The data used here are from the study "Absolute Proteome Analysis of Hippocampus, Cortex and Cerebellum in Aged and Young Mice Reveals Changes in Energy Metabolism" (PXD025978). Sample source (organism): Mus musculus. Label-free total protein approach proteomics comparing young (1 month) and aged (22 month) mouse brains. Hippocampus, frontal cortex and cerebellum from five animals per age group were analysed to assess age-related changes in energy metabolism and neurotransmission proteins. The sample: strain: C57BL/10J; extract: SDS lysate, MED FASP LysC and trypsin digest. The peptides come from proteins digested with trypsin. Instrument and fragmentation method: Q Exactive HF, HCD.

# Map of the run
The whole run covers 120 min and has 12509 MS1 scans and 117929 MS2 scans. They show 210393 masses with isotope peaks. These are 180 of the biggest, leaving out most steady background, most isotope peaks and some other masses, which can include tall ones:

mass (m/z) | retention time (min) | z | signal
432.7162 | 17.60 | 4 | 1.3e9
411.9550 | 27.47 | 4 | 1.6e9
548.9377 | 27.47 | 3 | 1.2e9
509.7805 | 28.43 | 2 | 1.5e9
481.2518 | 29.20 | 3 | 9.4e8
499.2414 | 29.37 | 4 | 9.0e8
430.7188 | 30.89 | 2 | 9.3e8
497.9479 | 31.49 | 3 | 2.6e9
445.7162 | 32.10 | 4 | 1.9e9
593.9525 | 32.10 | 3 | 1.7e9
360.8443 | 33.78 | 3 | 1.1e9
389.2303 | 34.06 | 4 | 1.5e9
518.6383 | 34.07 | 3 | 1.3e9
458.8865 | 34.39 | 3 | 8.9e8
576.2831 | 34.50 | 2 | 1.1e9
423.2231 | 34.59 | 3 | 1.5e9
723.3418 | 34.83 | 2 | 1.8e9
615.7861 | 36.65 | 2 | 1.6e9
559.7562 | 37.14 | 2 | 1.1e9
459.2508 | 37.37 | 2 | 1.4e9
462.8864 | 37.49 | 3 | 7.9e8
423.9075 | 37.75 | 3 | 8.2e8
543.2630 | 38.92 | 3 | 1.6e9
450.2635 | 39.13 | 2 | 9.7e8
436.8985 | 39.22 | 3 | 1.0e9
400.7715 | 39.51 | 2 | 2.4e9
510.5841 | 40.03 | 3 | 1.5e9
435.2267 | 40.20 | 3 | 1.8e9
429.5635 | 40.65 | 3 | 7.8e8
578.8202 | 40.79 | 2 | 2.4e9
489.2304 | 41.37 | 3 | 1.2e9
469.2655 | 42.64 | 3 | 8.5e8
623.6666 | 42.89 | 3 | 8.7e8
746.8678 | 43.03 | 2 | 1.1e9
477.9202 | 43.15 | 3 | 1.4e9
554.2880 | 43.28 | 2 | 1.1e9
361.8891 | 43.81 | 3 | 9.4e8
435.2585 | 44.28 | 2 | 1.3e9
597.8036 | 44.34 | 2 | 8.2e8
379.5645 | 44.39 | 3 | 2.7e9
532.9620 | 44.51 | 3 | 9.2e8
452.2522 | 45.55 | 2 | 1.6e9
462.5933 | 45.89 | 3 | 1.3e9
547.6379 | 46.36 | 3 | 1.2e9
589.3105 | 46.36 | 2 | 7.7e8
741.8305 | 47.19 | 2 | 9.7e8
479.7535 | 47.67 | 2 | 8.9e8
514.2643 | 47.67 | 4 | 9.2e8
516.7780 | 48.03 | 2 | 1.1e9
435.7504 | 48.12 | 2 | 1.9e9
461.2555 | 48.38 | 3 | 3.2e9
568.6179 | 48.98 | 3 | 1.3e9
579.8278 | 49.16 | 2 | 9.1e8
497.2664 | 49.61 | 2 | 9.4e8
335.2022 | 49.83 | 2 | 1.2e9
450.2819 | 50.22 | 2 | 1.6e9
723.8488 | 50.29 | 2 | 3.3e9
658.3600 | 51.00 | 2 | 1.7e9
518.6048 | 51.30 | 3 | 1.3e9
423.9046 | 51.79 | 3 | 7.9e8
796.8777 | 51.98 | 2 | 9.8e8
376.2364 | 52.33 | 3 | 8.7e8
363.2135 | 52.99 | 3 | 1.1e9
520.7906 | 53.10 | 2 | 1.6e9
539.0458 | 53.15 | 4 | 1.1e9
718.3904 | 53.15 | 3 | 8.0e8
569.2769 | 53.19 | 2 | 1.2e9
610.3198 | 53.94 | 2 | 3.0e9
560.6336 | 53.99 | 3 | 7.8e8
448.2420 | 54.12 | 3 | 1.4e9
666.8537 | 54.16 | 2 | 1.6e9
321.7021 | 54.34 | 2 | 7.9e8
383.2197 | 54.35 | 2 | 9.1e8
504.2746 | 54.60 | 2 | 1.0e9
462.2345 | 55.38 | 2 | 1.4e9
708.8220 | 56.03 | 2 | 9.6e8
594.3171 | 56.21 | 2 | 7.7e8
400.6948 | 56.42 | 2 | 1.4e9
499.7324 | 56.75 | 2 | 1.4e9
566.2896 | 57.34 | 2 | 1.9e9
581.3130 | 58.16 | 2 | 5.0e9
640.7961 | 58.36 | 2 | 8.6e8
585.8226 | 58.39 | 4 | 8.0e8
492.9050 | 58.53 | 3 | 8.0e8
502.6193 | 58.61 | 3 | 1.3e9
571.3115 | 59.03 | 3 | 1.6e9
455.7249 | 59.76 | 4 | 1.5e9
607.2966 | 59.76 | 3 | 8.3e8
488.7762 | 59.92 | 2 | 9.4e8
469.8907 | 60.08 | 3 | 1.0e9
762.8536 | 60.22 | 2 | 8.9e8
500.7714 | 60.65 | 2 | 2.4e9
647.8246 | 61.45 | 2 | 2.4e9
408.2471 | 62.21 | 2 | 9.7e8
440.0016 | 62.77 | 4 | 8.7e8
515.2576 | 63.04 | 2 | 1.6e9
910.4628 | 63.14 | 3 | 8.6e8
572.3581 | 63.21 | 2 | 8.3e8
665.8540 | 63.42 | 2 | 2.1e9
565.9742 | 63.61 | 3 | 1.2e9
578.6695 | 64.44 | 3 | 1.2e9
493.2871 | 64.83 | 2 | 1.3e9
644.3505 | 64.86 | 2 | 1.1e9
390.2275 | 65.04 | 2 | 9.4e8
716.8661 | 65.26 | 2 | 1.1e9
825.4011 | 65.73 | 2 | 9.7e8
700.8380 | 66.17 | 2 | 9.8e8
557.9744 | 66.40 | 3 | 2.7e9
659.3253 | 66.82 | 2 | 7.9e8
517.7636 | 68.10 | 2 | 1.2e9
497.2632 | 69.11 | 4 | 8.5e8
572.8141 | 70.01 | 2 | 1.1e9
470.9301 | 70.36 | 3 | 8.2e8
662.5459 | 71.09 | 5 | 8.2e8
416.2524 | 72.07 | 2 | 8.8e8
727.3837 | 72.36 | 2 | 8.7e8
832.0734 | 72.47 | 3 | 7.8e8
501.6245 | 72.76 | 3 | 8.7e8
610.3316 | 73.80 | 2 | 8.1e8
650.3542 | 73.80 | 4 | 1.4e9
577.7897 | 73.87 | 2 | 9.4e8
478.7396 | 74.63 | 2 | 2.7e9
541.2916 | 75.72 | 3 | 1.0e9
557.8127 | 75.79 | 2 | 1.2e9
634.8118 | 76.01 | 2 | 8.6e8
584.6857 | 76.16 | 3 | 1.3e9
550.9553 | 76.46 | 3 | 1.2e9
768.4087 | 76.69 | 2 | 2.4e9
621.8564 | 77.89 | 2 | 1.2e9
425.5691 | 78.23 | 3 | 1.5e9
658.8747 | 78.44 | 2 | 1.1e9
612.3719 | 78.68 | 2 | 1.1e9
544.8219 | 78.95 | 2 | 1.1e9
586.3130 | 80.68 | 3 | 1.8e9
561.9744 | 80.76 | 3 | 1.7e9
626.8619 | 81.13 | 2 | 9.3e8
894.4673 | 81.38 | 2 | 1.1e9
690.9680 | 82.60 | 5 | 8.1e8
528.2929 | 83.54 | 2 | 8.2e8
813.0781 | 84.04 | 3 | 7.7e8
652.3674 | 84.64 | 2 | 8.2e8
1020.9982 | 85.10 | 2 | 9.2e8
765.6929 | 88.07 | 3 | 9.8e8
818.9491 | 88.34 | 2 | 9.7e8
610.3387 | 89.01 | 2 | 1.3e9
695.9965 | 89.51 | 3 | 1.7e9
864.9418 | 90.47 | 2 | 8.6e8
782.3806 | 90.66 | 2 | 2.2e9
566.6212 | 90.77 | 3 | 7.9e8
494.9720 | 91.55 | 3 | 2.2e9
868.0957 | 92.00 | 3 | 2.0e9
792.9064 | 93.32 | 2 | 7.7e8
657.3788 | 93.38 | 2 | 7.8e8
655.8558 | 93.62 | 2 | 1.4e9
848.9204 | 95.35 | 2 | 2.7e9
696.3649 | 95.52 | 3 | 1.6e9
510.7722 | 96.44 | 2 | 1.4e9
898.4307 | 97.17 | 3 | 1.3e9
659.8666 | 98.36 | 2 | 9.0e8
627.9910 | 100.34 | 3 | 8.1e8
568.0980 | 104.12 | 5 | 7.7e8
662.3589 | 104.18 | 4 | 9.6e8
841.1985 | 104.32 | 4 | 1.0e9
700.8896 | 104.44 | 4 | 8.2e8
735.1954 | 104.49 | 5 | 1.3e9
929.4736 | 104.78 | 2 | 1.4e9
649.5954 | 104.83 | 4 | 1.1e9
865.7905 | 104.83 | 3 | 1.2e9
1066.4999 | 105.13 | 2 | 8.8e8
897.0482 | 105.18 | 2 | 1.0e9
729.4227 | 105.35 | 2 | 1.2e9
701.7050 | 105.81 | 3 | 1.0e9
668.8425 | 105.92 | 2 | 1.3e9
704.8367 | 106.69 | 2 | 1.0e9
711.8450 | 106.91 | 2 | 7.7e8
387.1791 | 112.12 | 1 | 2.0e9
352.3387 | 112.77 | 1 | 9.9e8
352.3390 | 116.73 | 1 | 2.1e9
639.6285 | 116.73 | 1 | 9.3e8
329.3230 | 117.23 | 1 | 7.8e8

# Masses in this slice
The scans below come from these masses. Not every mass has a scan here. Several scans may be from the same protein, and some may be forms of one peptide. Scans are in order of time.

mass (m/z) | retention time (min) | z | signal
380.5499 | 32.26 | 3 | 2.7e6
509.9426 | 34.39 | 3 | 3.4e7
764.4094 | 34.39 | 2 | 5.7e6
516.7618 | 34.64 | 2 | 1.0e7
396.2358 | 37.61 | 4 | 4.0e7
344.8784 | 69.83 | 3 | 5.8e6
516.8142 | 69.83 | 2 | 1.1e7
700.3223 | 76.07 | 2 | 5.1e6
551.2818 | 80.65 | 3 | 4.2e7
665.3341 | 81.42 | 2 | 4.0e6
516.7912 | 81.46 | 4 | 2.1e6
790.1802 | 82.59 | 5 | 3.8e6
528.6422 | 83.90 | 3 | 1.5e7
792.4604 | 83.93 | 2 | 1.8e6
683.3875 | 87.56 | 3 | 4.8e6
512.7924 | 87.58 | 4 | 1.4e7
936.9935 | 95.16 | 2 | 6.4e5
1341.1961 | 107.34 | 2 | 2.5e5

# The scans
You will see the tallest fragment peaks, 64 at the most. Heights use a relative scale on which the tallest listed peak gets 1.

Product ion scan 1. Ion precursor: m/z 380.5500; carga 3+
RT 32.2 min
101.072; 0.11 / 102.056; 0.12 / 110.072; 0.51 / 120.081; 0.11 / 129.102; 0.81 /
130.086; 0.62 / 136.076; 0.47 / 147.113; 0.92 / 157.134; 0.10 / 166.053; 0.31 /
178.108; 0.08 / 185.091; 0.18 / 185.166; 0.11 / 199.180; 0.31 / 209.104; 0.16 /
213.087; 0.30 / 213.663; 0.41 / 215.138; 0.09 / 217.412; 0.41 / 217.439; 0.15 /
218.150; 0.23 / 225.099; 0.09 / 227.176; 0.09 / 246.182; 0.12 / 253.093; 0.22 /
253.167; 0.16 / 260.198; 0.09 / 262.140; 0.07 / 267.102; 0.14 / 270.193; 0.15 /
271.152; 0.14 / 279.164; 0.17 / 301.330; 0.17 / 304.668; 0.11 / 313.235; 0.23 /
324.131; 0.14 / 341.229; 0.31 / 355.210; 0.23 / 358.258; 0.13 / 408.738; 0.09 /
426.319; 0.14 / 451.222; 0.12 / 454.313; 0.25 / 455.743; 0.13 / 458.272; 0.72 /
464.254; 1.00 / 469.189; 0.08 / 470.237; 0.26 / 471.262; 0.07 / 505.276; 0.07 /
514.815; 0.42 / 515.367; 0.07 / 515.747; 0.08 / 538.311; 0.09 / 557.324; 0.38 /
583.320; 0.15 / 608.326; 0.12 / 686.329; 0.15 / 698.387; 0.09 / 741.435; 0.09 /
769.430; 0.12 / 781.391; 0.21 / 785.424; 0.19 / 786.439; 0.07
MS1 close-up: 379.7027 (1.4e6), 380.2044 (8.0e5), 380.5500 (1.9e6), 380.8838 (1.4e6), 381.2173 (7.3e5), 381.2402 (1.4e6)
Best candidate: LRAICLDHAK (very high)
Protein: Ubiquitin carboxyl-terminal hydrolase 9X (Usp9x, P70398)
Marked peaks: 110.072 [immonium H] | 129.102 [y1-H2O] | 130.086 [y1-NH3] | 147.113 [y1] | 178.108 [y3 2+] | 218.150 [y2] | 253.167 [b2-NH3] | 270.193 [b2] | 279.164 [b5 2+] | 313.235 [a3] | 324.131 [internal DHA] | 341.229 [b3] | 355.210 [y3] | 426.319 [a4] | 454.313 [b4] | 469.189 [internal CLDH] | 470.237 [y4] | 557.324 [b5] | 583.320 [y5] | 686.329 [y6] | 781.391 [y7-H2O] | 785.424 [b7]

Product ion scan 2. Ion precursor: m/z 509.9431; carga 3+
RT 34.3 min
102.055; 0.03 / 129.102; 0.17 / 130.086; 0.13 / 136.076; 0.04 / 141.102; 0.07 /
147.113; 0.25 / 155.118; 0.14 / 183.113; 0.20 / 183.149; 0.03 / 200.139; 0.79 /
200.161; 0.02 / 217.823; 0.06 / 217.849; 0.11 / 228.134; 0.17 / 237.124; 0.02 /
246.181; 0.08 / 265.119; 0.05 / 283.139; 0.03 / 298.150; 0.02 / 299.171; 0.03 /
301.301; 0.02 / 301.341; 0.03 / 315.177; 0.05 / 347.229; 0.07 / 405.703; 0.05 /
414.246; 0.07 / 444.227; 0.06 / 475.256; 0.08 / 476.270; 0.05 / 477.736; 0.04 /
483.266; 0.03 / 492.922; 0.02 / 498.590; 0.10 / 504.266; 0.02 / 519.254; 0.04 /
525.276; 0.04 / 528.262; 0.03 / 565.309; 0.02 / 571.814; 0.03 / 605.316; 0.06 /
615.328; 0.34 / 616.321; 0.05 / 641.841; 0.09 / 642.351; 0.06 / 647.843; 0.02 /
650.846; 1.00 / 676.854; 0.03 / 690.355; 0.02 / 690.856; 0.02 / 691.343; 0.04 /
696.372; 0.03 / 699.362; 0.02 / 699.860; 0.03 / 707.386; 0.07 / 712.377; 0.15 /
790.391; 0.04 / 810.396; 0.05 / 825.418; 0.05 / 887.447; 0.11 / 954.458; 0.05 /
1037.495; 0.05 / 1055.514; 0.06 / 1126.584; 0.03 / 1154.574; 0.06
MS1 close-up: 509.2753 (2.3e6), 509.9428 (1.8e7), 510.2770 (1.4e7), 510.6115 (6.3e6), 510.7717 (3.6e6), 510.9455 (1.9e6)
Best candidate: NLASRVPGQEETVK (very high)
Protein: Ubiquitin carboxyl-terminal hydrolase 9X (Usp9x, P70398)
Marked peaks: 102.055 [immonium E] | 129.102 [y1-H2O] | 130.086 [y1-NH3] | 147.113 [y1] | 200.139 [a2] | 228.134 [b2] | 246.181 [y2] | 283.139 [internal PGQ] | 299.171 [b3] | 315.177 [internal ASR] | 347.229 [y3] | 414.246 [internal ASRV] | 444.227 [y8 2+] | 476.270 [y4] | 504.266 [p-NH3 3+] | 525.276 [b5-NH3] | 571.814 [y10 2+] | 605.316 [y5] | 615.328 [y11 2+] | 641.841 [y12-H2O 2+] | 650.846 [y12 2+] | 707.386 [y13 2+] | 790.391 [y7] | 887.447 [y8]

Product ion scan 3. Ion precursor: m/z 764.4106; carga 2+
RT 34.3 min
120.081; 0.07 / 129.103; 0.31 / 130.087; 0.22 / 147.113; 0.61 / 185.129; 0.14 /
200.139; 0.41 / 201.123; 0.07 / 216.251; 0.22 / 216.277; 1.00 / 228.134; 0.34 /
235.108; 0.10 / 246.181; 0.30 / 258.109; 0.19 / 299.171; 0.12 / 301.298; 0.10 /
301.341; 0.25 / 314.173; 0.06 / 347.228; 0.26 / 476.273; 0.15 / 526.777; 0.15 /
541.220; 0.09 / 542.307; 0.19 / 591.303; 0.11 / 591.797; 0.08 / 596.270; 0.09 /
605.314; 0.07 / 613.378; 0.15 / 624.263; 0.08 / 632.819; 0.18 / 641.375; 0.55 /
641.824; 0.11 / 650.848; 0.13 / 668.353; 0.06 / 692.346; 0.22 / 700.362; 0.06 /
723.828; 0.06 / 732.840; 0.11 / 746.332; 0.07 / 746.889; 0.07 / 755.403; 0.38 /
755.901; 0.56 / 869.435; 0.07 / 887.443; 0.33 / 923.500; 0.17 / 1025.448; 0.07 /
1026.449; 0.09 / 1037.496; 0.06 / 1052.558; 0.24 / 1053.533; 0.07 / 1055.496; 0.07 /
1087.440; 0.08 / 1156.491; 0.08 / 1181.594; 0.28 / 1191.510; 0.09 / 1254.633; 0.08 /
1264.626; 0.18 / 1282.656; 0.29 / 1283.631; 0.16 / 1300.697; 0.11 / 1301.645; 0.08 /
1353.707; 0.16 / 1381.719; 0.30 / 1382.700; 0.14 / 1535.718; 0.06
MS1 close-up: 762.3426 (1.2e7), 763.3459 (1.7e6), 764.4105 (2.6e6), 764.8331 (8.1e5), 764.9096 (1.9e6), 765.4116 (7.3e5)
Same neutral mass as scan 2, at another charge and at about the same time. The peaks in common include that scan's b3, y1, y2, y3, y4, y5, y8 and y12 2+.
Best candidate: NLASRVPGQEETVK (very high)
Protein: Ubiquitin carboxyl-terminal hydrolase 9X (Usp9x, P70398)
Marked peaks: 129.103 [y1-H2O] | 130.087 [y1-NH3] | 147.113 [y1] | 185.129 [internal LA] | 200.139 [a2] | 201.123 [internal TV] | 228.134 [b2] | 246.181 [y2] | 258.109 [internal QE] | 299.171 [b3] | 347.228 [y3] | 476.273 [y4] | 526.777 [b10 2+] | 542.307 [b5] | 591.303 [b11 2+] | 605.314 [y5] | 613.378 [a6] | 632.819 [b12-H2O 2+] | 641.375 [b6] | 641.824 [b12 2+] | 650.848 [y12 2+] | 755.403 [p-H2O 2+] | 755.901 [p-NH3 2+] | 869.435 [y8-H2O] | 887.443 [y8] | 923.500 [b9] | 1052.558 [b10] | 1181.594 [b11] | 1264.626 [b12-H2O] | 1282.656 [b12] | 1300.697 [y12] | 1353.707 [a13] | 1381.719 [b13]

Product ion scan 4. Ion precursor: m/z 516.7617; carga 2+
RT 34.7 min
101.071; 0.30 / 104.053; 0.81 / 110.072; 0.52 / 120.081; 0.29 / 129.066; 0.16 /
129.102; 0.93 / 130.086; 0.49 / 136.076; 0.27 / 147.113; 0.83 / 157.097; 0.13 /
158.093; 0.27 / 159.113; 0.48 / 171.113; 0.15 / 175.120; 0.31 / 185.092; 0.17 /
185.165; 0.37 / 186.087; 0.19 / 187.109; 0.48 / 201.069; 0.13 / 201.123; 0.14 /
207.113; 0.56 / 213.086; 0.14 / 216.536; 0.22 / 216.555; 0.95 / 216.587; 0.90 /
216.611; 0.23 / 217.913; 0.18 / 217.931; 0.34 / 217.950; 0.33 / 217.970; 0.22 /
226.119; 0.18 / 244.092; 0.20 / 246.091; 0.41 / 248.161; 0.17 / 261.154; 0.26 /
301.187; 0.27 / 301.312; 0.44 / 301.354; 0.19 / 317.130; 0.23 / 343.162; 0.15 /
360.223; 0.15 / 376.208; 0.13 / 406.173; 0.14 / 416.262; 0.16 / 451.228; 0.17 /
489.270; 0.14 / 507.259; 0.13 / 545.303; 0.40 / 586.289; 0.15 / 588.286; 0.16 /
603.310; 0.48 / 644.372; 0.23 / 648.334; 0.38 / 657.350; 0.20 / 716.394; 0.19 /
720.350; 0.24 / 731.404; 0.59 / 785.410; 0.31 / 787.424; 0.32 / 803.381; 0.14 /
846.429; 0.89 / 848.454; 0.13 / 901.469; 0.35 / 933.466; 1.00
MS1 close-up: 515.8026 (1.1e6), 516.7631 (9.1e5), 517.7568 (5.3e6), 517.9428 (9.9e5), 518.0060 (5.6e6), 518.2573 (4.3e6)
Best candidate: MNALNEVNK (very high)
Protein: Ubiquitin carboxyl-terminal hydrolase 9X (Usp9x, P70398)
Marked peaks: 104.053 [immonium M] | 129.102 [y1-H2O] | 130.086 [y1-NH3] | 147.113 [y1] | 246.091 [b2] | 261.154 [y2] | 317.130 [b3] | 343.162 [internal NEV] | 360.223 [y3] | 489.270 [y4] | 586.289 [y5-NH3] | 603.310 [y5] | 716.394 [y6] | 787.424 [y7] | 901.469 [y8]

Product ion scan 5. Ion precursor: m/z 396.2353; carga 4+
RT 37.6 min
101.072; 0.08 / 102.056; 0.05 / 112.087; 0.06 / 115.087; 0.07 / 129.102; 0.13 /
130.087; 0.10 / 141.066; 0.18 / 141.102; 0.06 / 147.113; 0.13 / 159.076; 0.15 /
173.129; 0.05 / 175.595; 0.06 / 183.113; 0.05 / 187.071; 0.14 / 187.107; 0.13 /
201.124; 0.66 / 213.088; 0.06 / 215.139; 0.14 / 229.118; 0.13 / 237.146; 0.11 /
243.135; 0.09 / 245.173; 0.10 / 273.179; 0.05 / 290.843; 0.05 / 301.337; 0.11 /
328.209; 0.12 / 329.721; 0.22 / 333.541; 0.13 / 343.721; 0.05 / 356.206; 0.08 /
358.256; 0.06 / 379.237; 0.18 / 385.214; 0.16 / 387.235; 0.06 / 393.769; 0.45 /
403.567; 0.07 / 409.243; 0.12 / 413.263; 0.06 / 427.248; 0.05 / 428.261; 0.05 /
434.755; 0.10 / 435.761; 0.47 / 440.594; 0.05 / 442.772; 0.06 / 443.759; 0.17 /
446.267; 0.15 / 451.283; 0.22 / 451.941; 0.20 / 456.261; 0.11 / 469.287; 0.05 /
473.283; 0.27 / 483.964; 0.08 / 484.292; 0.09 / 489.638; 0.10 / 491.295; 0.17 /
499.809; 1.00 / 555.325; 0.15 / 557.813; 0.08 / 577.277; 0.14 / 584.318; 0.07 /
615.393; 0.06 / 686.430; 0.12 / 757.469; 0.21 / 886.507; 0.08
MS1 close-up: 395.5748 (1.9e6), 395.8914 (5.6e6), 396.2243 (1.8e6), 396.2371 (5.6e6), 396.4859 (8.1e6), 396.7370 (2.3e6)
Best candidate: CILNRIKANVAHTK selected as M+1 (moderate)
Protein: Ubiquitin carboxyl-terminal hydrolase 9X (Usp9x, P70398), if the peptide is right
Marked peaks: 112.087 [immonium R-NH3] | 129.102 [y1-H2O] | 130.087 [y1-NH3] | 147.113 [y1] | 385.214 [y3] | 434.755 [y8 2+] | 456.261 [y4] | 491.295 [y9 2+] | 555.325 [y5]

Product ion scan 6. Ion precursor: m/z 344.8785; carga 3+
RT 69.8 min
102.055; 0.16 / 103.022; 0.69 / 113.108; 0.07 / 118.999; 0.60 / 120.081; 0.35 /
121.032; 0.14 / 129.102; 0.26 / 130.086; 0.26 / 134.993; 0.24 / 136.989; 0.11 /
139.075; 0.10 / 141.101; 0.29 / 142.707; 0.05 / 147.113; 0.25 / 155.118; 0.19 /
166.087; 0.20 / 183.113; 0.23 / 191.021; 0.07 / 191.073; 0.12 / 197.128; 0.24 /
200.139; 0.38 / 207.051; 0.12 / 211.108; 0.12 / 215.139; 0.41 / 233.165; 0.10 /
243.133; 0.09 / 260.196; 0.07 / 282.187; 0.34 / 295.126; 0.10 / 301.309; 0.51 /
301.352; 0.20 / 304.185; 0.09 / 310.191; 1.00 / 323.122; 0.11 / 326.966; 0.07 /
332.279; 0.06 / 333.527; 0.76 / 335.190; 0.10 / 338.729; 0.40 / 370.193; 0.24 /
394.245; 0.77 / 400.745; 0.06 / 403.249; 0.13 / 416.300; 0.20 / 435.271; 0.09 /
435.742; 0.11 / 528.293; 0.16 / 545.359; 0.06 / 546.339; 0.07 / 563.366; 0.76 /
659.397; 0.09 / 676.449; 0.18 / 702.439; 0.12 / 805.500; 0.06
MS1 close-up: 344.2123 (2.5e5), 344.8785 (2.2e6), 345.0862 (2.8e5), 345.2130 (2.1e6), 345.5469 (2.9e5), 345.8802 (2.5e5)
Best candidate: NLEIFRLK (very high)
Protein: Ubiquitin carboxyl-terminal hydrolase 9X (Usp9x, P70398)
Marked peaks: 102.055 [immonium E] | 120.081 [immonium F] | 129.102 [y1-H2O] | 130.086 [y1-NH3] | 147.113 [y1] | 200.139 [a2] | 211.108 [b2-NH3] | 260.196 [y2] | 282.187 [y4 2+] | 338.729 [y5 2+] | 394.245 [y6-H2O 2+] | 403.249 [y6 2+] | 416.300 [y3] | 545.359 [y4-H2O] | 546.339 [y4-NH3] | 563.366 [y4] | 676.449 [y5] | 805.500 [y6]

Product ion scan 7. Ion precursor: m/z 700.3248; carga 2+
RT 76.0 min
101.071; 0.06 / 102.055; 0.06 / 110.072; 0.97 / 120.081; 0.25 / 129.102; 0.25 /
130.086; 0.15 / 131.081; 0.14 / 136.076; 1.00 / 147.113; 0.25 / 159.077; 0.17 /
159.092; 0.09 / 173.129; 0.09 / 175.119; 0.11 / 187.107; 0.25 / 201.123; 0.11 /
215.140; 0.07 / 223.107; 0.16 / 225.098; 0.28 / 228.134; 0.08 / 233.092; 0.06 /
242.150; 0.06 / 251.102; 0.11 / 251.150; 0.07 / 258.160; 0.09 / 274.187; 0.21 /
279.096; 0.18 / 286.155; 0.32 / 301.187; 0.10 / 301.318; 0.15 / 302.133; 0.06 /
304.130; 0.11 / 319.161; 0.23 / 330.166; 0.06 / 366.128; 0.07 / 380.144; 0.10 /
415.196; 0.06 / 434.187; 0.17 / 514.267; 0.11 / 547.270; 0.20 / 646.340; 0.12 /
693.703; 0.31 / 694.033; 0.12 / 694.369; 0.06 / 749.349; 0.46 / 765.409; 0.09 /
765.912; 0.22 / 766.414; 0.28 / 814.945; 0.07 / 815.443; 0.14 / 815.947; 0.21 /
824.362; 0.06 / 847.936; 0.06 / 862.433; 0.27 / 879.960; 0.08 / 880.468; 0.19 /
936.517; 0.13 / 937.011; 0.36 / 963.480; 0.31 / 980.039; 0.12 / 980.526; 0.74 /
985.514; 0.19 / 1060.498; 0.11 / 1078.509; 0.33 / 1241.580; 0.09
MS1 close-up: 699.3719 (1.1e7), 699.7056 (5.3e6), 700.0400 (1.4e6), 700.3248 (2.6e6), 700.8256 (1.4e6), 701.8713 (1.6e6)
Best candidate: ASYDTLCVLDGDK (very high)
Protein: Ubiquitin carboxyl-terminal hydrolase 9X (Usp9x, P70398)
Marked peaks: 129.102 [y1-H2O] | 130.086 [y1-NH3] | 131.081 [a2] | 136.076 [immonium Y] | 147.113 [y1] | 159.077 [b2] | 302.133 [y3-NH3] | 304.130 [b3-H2O] | 319.161 [y3] | 330.166 [internal DTL] | 366.128 [internal SYD] | 380.144 [internal YDT] | 434.187 [y4] | 547.270 [y5] | 646.340 [y6] | 749.349 [y7] | 862.433 [y8] | 963.480 [y9] | 1060.498 [y10-H2O] | 1078.509 [y10] | 1241.580 [y11]

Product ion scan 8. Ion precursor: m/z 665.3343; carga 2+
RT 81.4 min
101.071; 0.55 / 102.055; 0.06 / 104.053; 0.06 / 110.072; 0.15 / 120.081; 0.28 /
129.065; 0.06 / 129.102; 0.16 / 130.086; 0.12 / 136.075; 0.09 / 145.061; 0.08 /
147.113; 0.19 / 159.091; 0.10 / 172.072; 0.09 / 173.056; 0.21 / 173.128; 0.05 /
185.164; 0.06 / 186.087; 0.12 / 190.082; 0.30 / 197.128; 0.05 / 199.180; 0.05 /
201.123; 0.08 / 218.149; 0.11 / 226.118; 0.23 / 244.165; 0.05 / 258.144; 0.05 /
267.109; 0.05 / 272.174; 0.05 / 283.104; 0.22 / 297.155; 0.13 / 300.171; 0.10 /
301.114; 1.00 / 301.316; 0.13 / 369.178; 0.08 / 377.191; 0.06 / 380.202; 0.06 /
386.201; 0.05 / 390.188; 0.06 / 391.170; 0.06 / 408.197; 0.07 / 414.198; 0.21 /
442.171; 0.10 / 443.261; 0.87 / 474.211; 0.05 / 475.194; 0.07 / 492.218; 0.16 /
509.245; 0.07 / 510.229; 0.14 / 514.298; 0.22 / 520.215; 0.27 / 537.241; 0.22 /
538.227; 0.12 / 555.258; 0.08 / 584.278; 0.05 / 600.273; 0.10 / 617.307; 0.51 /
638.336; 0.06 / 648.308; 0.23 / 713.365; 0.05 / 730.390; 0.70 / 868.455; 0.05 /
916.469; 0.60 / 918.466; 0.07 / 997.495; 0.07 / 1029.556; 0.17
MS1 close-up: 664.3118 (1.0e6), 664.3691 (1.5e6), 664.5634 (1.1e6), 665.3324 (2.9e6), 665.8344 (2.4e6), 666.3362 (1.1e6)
Best candidate: DGQLWLCAPQAK (very high)
Protein: Ubiquitin carboxyl-terminal hydrolase 9X (Usp9x, P70398)
Marked peaks: 101.071 [immonium Q] | 129.102 [y1-H2O] | 130.086 [y1-NH3] | 145.061 [a2] | 147.113 [y1] | 159.091 [immonium W] | 173.056 [b2] | 186.087 [internal GQ] | 201.123 [y2-NH3] | 218.149 [y2] | 226.118 [internal PQ] | 272.174 [internal LW-CO] | 283.104 [b3-H2O] | 297.155 [internal APQ] | 300.171 [internal LW] | 301.114 [b3] | 386.201 [a4] | 414.198 [b4] | 443.261 [y4] | 514.298 [y5] | 600.273 [b5] | 617.307 [y6] | 713.365 [b6] | 730.390 [y7] | 916.469 [y8] | 1029.556 [y9]

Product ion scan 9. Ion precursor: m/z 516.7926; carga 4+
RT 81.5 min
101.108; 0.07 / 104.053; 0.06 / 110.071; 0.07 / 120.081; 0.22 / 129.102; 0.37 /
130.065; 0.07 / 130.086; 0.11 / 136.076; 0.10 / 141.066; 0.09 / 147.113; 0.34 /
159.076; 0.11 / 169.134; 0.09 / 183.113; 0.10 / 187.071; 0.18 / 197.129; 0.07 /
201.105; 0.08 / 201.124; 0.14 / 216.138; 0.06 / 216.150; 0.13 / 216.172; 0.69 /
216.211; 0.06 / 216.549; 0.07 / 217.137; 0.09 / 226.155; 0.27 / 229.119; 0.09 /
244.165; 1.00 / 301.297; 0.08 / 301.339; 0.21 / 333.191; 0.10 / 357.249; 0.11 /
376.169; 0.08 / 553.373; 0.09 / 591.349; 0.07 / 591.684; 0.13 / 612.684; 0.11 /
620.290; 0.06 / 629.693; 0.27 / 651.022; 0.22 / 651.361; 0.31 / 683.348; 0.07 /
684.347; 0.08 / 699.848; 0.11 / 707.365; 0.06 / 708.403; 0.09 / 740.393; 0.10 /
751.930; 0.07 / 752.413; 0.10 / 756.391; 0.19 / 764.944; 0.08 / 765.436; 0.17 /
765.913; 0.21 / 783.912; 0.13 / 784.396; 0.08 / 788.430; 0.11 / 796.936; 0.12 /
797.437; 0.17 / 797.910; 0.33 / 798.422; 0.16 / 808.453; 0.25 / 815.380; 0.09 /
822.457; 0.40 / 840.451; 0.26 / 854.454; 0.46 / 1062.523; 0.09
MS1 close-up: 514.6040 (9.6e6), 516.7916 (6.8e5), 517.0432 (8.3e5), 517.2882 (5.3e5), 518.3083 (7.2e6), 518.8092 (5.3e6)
Best candidate: LDDM(+15.99)INRPRWVVPVLPK (high)
Protein: Ubiquitin carboxyl-terminal hydrolase 9X (Usp9x, P70398)
Marked peaks: 101.108 [immonium K] | 104.053 [immonium M] | 129.102 [y1-H2O] | 130.086 [y1-NH3] | 147.113 [y1] | 201.124 [a2] | 226.155 [y2-H2O] | 229.119 [b2] | 244.165 [y2] | 357.249 [y3] | 553.373 [y5] | 612.684 [y15 3+] | 651.022 [y16 3+] | 651.361 [y16 3+ 13C] | 756.391 [b12 2+] | 854.454 [b14 2+]

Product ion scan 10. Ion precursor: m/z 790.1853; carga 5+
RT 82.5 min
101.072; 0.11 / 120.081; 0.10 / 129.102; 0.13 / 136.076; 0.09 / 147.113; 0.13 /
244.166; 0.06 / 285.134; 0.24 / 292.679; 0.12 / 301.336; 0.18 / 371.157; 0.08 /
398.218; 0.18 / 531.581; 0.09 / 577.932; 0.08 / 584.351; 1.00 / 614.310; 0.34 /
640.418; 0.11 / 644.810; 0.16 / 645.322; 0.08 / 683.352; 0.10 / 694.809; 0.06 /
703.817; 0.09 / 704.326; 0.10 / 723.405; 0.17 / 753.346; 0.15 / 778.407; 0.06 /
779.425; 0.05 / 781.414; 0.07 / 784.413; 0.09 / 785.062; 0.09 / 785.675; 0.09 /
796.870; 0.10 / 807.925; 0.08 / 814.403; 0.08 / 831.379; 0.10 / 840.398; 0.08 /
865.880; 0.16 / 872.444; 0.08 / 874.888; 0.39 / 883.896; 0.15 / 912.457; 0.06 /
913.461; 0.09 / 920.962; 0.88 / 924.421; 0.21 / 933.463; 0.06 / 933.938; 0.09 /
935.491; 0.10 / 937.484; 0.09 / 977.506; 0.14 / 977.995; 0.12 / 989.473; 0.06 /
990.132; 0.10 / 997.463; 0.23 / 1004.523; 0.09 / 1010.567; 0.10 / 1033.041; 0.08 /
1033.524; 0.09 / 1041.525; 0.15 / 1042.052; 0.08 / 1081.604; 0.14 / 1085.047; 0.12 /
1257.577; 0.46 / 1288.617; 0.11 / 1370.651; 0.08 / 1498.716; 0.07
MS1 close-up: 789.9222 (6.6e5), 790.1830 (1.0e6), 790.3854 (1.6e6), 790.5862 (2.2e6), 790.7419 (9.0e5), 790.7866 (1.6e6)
Best candidate: FHIYN(+0.98)GTRPCESVSSSVQLPEDELFARSPDPRSPK (moderate)
Protein: Ubiquitin carboxyl-terminal hydrolase 9X (Usp9x, P70398), if the peptide is right
Marked peaks: 101.072 [immonium Q] | 120.081 [immonium F] | 129.102 [y1-H2O] | 136.076 [immonium Y] | 147.113 [y1] | 244.166 [y2] | 285.134 [b2] | 292.679 [y5 2+] | 398.218 [b3] | 531.581 [b14 3+] | 584.351 [y5] | 614.310 [y16 3+] | 694.809 [b12-H2O 2+] | 703.817 [b12 2+] | 753.346 [b13 2+] | 796.870 [b14 2+] | 807.925 [y14 2+] | 831.379 [b15-H2O 2+] | 872.444 [y15 2+] | 874.888 [b16-H2O 2+] | 883.896 [b16 2+] | 912.457 [y16-NH3 2+] | 920.962 [y16 2+] | 924.421 [b17-H2O 2+] | 977.506 [y17 2+] | 997.463 [b18 2+] | 1041.525 [y18 2+]

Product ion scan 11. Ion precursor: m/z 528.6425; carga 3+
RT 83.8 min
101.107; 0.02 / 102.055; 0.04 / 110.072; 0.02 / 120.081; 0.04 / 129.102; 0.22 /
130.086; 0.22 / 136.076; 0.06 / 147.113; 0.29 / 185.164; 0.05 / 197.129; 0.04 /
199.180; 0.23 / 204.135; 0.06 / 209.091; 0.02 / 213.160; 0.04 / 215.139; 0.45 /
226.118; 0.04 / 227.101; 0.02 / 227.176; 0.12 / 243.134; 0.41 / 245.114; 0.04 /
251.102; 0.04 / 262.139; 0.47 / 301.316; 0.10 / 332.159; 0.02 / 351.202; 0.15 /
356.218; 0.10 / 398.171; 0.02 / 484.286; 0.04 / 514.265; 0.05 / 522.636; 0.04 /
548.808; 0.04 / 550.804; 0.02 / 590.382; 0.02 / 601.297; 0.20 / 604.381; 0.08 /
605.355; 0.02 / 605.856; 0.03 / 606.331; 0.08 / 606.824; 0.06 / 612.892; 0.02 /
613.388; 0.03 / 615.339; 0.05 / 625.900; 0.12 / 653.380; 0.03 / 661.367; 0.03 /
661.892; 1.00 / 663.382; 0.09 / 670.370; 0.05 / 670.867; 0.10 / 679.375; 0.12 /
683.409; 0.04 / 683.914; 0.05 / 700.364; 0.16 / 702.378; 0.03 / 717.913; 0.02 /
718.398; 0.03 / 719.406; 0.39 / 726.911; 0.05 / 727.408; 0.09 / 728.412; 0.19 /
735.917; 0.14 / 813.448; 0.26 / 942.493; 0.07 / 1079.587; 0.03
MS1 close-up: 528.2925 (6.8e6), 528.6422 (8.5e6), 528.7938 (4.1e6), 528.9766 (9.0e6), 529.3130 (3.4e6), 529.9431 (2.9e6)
Best candidate: LLELIRRLAEDDK (very high)
Protein: Ubiquitin carboxyl-terminal hydrolase 9X (Usp9x, P70398) (or a close relative)
Marked peaks: 101.107 [immonium K] | 102.055 [immonium E] | 129.102 [y1-H2O] | 130.086 [y1-NH3] | 147.113 [y1] | 199.180 [a2] | 227.176 [b2] | 245.114 [y2-NH3] | 262.139 [y2] | 356.218 [b3] | 522.636 [p-H2O 3+] | 604.381 [b10 2+] | 653.380 [b11-NH3 2+] | 661.892 [b11 2+] | 670.370 [y11-H2O 2+] | 670.867 [y11-NH3 2+] | 679.375 [y11 2+] | 719.406 [b12 2+] | 726.911 [y12-H2O 2+] | 727.408 [y12-NH3 2+] | 735.917 [y12 2+]
Probable second peptide in the scan: LELVSYFGK (2+), giving 204.135 [y2] | 243.134 [b2] | 351.202 [y3] | 514.265 [y4] | 601.297 [y5] | 700.364 [y6] | 813.448 [y7] | 942.493 [y8]

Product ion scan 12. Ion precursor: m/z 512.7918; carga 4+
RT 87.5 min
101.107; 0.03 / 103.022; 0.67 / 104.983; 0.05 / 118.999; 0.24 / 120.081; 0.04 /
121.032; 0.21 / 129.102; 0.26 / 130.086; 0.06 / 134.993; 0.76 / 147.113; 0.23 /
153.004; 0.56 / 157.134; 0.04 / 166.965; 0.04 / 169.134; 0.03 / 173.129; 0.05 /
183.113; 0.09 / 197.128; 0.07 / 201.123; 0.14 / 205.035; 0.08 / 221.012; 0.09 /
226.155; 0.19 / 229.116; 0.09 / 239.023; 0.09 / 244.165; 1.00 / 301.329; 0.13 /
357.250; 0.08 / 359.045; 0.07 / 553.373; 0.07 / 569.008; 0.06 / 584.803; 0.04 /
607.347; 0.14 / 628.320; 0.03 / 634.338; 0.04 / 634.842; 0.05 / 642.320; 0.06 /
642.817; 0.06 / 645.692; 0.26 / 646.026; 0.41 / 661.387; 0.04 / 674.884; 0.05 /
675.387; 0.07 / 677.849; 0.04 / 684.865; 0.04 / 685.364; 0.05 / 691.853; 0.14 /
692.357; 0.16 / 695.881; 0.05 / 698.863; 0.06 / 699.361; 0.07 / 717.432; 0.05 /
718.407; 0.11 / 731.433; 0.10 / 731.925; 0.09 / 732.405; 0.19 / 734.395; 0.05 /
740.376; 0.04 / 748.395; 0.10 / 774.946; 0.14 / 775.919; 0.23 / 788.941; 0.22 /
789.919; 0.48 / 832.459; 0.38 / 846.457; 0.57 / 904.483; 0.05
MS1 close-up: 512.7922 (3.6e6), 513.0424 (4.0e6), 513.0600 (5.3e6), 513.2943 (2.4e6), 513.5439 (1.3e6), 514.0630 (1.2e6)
Compared with scan 9, the neutral mass is about 16.00 Da lighter. Shared peaks include that scan's b2, y1, y2, y3 and y5. Shifted by that mass, divided by the ion's charge: that scan's b12 2+ to 748.395, b14 2+ to 846.457, y15 3+ to 607.347, y16 3+ to 645.692.
Best candidate: LDDMINRPRWVVPVLPK (very high)
Protein: Ubiquitin carboxyl-terminal hydrolase 9X (Usp9x, P70398)
Marked peaks: 101.107 [immonium K] | 129.102 [y1-H2O] | 130.086 [y1-NH3] | 147.113 [y1] | 201.123 [a2] | 226.155 [y2-H2O] | 229.116 [b2] | 244.165 [y2] | 357.250 [y3] | 553.373 [y5] | 569.008 [y14 3+] | 607.347 [y15 3+] | 645.692 [y16 3+] | 646.026 [y16 3+ 13C] | 698.863 [b11 2+] | 699.361 [b11 2+ 13C] | 748.395 [b12 2+] | 846.457 [b14 2+]

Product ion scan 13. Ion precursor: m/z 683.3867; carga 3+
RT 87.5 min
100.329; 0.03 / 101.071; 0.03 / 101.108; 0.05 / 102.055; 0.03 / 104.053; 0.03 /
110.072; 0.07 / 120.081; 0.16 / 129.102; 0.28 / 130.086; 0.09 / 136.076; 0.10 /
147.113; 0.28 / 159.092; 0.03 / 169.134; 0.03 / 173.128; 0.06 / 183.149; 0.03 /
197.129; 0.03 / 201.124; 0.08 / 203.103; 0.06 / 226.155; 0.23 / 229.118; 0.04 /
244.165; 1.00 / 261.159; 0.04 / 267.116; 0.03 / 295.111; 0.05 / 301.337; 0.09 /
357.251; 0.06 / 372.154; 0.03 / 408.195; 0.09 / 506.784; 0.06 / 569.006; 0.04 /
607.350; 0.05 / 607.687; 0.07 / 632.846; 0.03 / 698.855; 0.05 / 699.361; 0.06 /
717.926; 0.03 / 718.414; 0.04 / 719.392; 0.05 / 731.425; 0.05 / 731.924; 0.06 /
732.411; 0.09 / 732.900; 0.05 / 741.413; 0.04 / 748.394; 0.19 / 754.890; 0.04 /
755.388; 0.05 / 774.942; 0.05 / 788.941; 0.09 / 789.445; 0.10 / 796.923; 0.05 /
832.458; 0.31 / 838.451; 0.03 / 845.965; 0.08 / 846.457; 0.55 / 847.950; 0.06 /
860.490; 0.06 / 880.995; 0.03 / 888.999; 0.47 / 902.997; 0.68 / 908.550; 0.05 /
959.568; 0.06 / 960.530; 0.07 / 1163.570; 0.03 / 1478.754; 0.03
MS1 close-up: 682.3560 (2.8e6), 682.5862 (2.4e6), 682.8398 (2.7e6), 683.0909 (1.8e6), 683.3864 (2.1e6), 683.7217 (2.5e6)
The same neutral mass as scan 12, in a different charge state and at about the same time. The peaks in common include that scan's b11 2+, b12 2+, b14 2+, y1, y2, y3, y14 3+ and y15 3+.
Best candidate: LDDMINRPRWVVPVLPK (high)
Protein: Ubiquitin carboxyl-terminal hydrolase 9X (Usp9x, P70398)
Marked peaks: 101.108 [immonium K] | 104.053 [immonium M] | 129.102 [y1-H2O] | 130.086 [y1-NH3] | 147.113 [y1] | 159.092 [immonium W] | 169.134 [internal VP-CO] | 197.129 [internal VP] | 201.124 [a2] | 226.155 [y2-H2O] | 229.118 [b2] | 244.165 [y2] | 357.251 [y3] | 569.006 [y14 3+] | 607.350 [y15 3+] | 607.687 [y15 3+ 13C] | 698.855 [b11 2+] | 699.361 [b11 2+ 13C] | 748.394 [b12 2+] | 796.923 [b13 2+] | 846.457 [b14 2+] | 902.997 [b15 2+] | 1478.754 [b12-NH3]

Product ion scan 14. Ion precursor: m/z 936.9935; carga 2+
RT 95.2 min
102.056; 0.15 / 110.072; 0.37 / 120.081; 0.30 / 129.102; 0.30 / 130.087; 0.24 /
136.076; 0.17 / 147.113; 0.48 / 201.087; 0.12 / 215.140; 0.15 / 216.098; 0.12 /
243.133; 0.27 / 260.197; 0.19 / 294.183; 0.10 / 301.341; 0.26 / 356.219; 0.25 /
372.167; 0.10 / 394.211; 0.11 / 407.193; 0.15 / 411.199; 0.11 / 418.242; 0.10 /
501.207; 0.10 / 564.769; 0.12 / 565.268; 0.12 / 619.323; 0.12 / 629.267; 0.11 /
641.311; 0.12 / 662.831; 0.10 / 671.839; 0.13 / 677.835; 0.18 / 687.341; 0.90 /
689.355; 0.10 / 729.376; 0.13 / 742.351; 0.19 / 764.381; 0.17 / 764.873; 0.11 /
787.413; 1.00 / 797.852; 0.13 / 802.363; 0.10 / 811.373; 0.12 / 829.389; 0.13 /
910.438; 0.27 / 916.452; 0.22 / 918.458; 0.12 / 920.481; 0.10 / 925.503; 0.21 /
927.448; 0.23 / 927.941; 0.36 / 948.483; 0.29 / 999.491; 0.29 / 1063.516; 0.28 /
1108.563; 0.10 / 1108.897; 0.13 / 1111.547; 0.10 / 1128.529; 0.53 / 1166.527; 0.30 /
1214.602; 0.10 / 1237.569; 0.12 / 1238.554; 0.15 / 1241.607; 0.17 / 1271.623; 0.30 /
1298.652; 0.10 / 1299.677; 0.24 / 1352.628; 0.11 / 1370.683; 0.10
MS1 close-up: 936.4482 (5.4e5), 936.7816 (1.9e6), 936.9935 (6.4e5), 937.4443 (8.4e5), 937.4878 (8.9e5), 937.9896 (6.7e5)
Best candidate: IELFVGGELIDPGDDRK (high)
Protein: Ubiquitin carboxyl-terminal hydrolase 9X (Usp9x, P70398)
Marked peaks: 102.056 [immonium E] | 120.081 [immonium F] | 129.102 [y1-H2O] | 130.087 [y1-NH3] | 147.113 [y1] | 215.140 [a2] | 243.133 [b2] | 356.219 [b3] | 418.242 [y3] | 687.341 [y6] | 802.363 [y7] | 1214.602 [y11] | 1271.623 [y12] | 1370.683 [y13]

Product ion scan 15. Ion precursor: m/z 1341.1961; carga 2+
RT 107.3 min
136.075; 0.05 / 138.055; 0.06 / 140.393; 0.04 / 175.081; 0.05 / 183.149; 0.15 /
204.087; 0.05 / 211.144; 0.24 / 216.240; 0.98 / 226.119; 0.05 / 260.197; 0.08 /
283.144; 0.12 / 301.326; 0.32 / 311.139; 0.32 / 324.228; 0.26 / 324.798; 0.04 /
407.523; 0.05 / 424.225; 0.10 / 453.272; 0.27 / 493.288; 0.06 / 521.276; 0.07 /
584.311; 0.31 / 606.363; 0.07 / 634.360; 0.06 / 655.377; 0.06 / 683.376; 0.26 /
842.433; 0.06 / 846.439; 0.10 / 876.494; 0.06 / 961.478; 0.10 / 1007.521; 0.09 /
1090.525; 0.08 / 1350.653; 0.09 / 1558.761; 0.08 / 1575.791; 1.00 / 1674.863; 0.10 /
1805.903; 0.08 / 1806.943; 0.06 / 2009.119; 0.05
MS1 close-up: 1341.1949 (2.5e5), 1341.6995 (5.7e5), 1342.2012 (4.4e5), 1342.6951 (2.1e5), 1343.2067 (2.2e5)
Best candidate: YFLPIIEMVPQFLENLTDEELK (very high)
Protein: Ubiquitin carboxyl-terminal hydrolase 9X (Usp9x, P70398)
Marked peaks: 136.075 [immonium Y] | 183.149 [internal LP-CO] | 211.144 [internal LP] | 226.119 [internal PQ] | 260.197 [y2] | 283.144 [a2] | 311.139 [b2] | 324.228 [internal LPI] | 424.225 [b3] | 453.272 [internal PIIE] | 521.276 [b4] | 584.311 [internal PIIEM] | 606.363 [a5] | 634.360 [b5] | 683.376 [internal PIIEMV] | 876.494 [b7] | 961.478 [y8] | 1007.521 [b8] | 1090.525 [y9] | 1558.761 [y13-NH3] | 1575.791 [y13] | 1674.863 [y14] | 1805.903 [y15]

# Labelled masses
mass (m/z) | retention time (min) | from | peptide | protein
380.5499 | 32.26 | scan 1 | LRAICLDHAK | Usp9x
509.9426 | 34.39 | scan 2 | NLASRVPGQEETVK | Usp9x
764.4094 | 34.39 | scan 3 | NLASRVPGQEETVK | Usp9x
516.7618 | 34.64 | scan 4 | MNALNEVNK | Usp9x
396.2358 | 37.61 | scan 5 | CILNRIKANVAHTK selected as M+1 (uncertain) | Usp9x, if the peptide is right
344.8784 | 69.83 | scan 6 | NLEIFRLK | Usp9x
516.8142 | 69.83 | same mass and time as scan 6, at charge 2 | NLEIFRLK | Usp9x
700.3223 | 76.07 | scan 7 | ASYDTLCVLDGDK | Usp9x
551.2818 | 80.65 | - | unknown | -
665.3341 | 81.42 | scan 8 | DGQLWLCAPQAK | Usp9x
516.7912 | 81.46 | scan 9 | LDDM(+15.99)INRPRWVVPVLPK | Usp9x
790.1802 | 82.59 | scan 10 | FHIYN(+0.98)GTRPCESVSSSVQLPEDELFARSPDPRSPK (uncertain) | Usp9x, if the peptide is right
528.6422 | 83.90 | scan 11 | LLELIRRLAEDDK | Usp9x (or a close relative)
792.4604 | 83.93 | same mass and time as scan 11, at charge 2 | LLELIRRLAEDDK | Usp9x (or a close relative)
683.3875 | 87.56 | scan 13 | LDDMINRPRWVVPVLPK | Usp9x
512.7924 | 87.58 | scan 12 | LDDMINRPRWVVPVLPK | Usp9x
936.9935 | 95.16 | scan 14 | IELFVGGELIDPGDDRK | Usp9x
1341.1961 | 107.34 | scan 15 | YFLPIIEMVPQFLENLTDEELK | Usp9x

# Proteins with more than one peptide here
- Scans 1, 2, 3, 4, 6, 7, 8, 9, 11, 12, 13, 14 and 15: 10 peptides of Ubiquitin carboxyl-terminal hydrolase 9X (Usp9x, P70398). These scans cover residues 75-91, 274-295, 316-337, 352-360, 487-499, 667-678, 825-837, 932-948 and 1057-1066 of its 2559 residues. 1 of the peptides could also come from a close relative. Scans 5 and 10 may belong here too.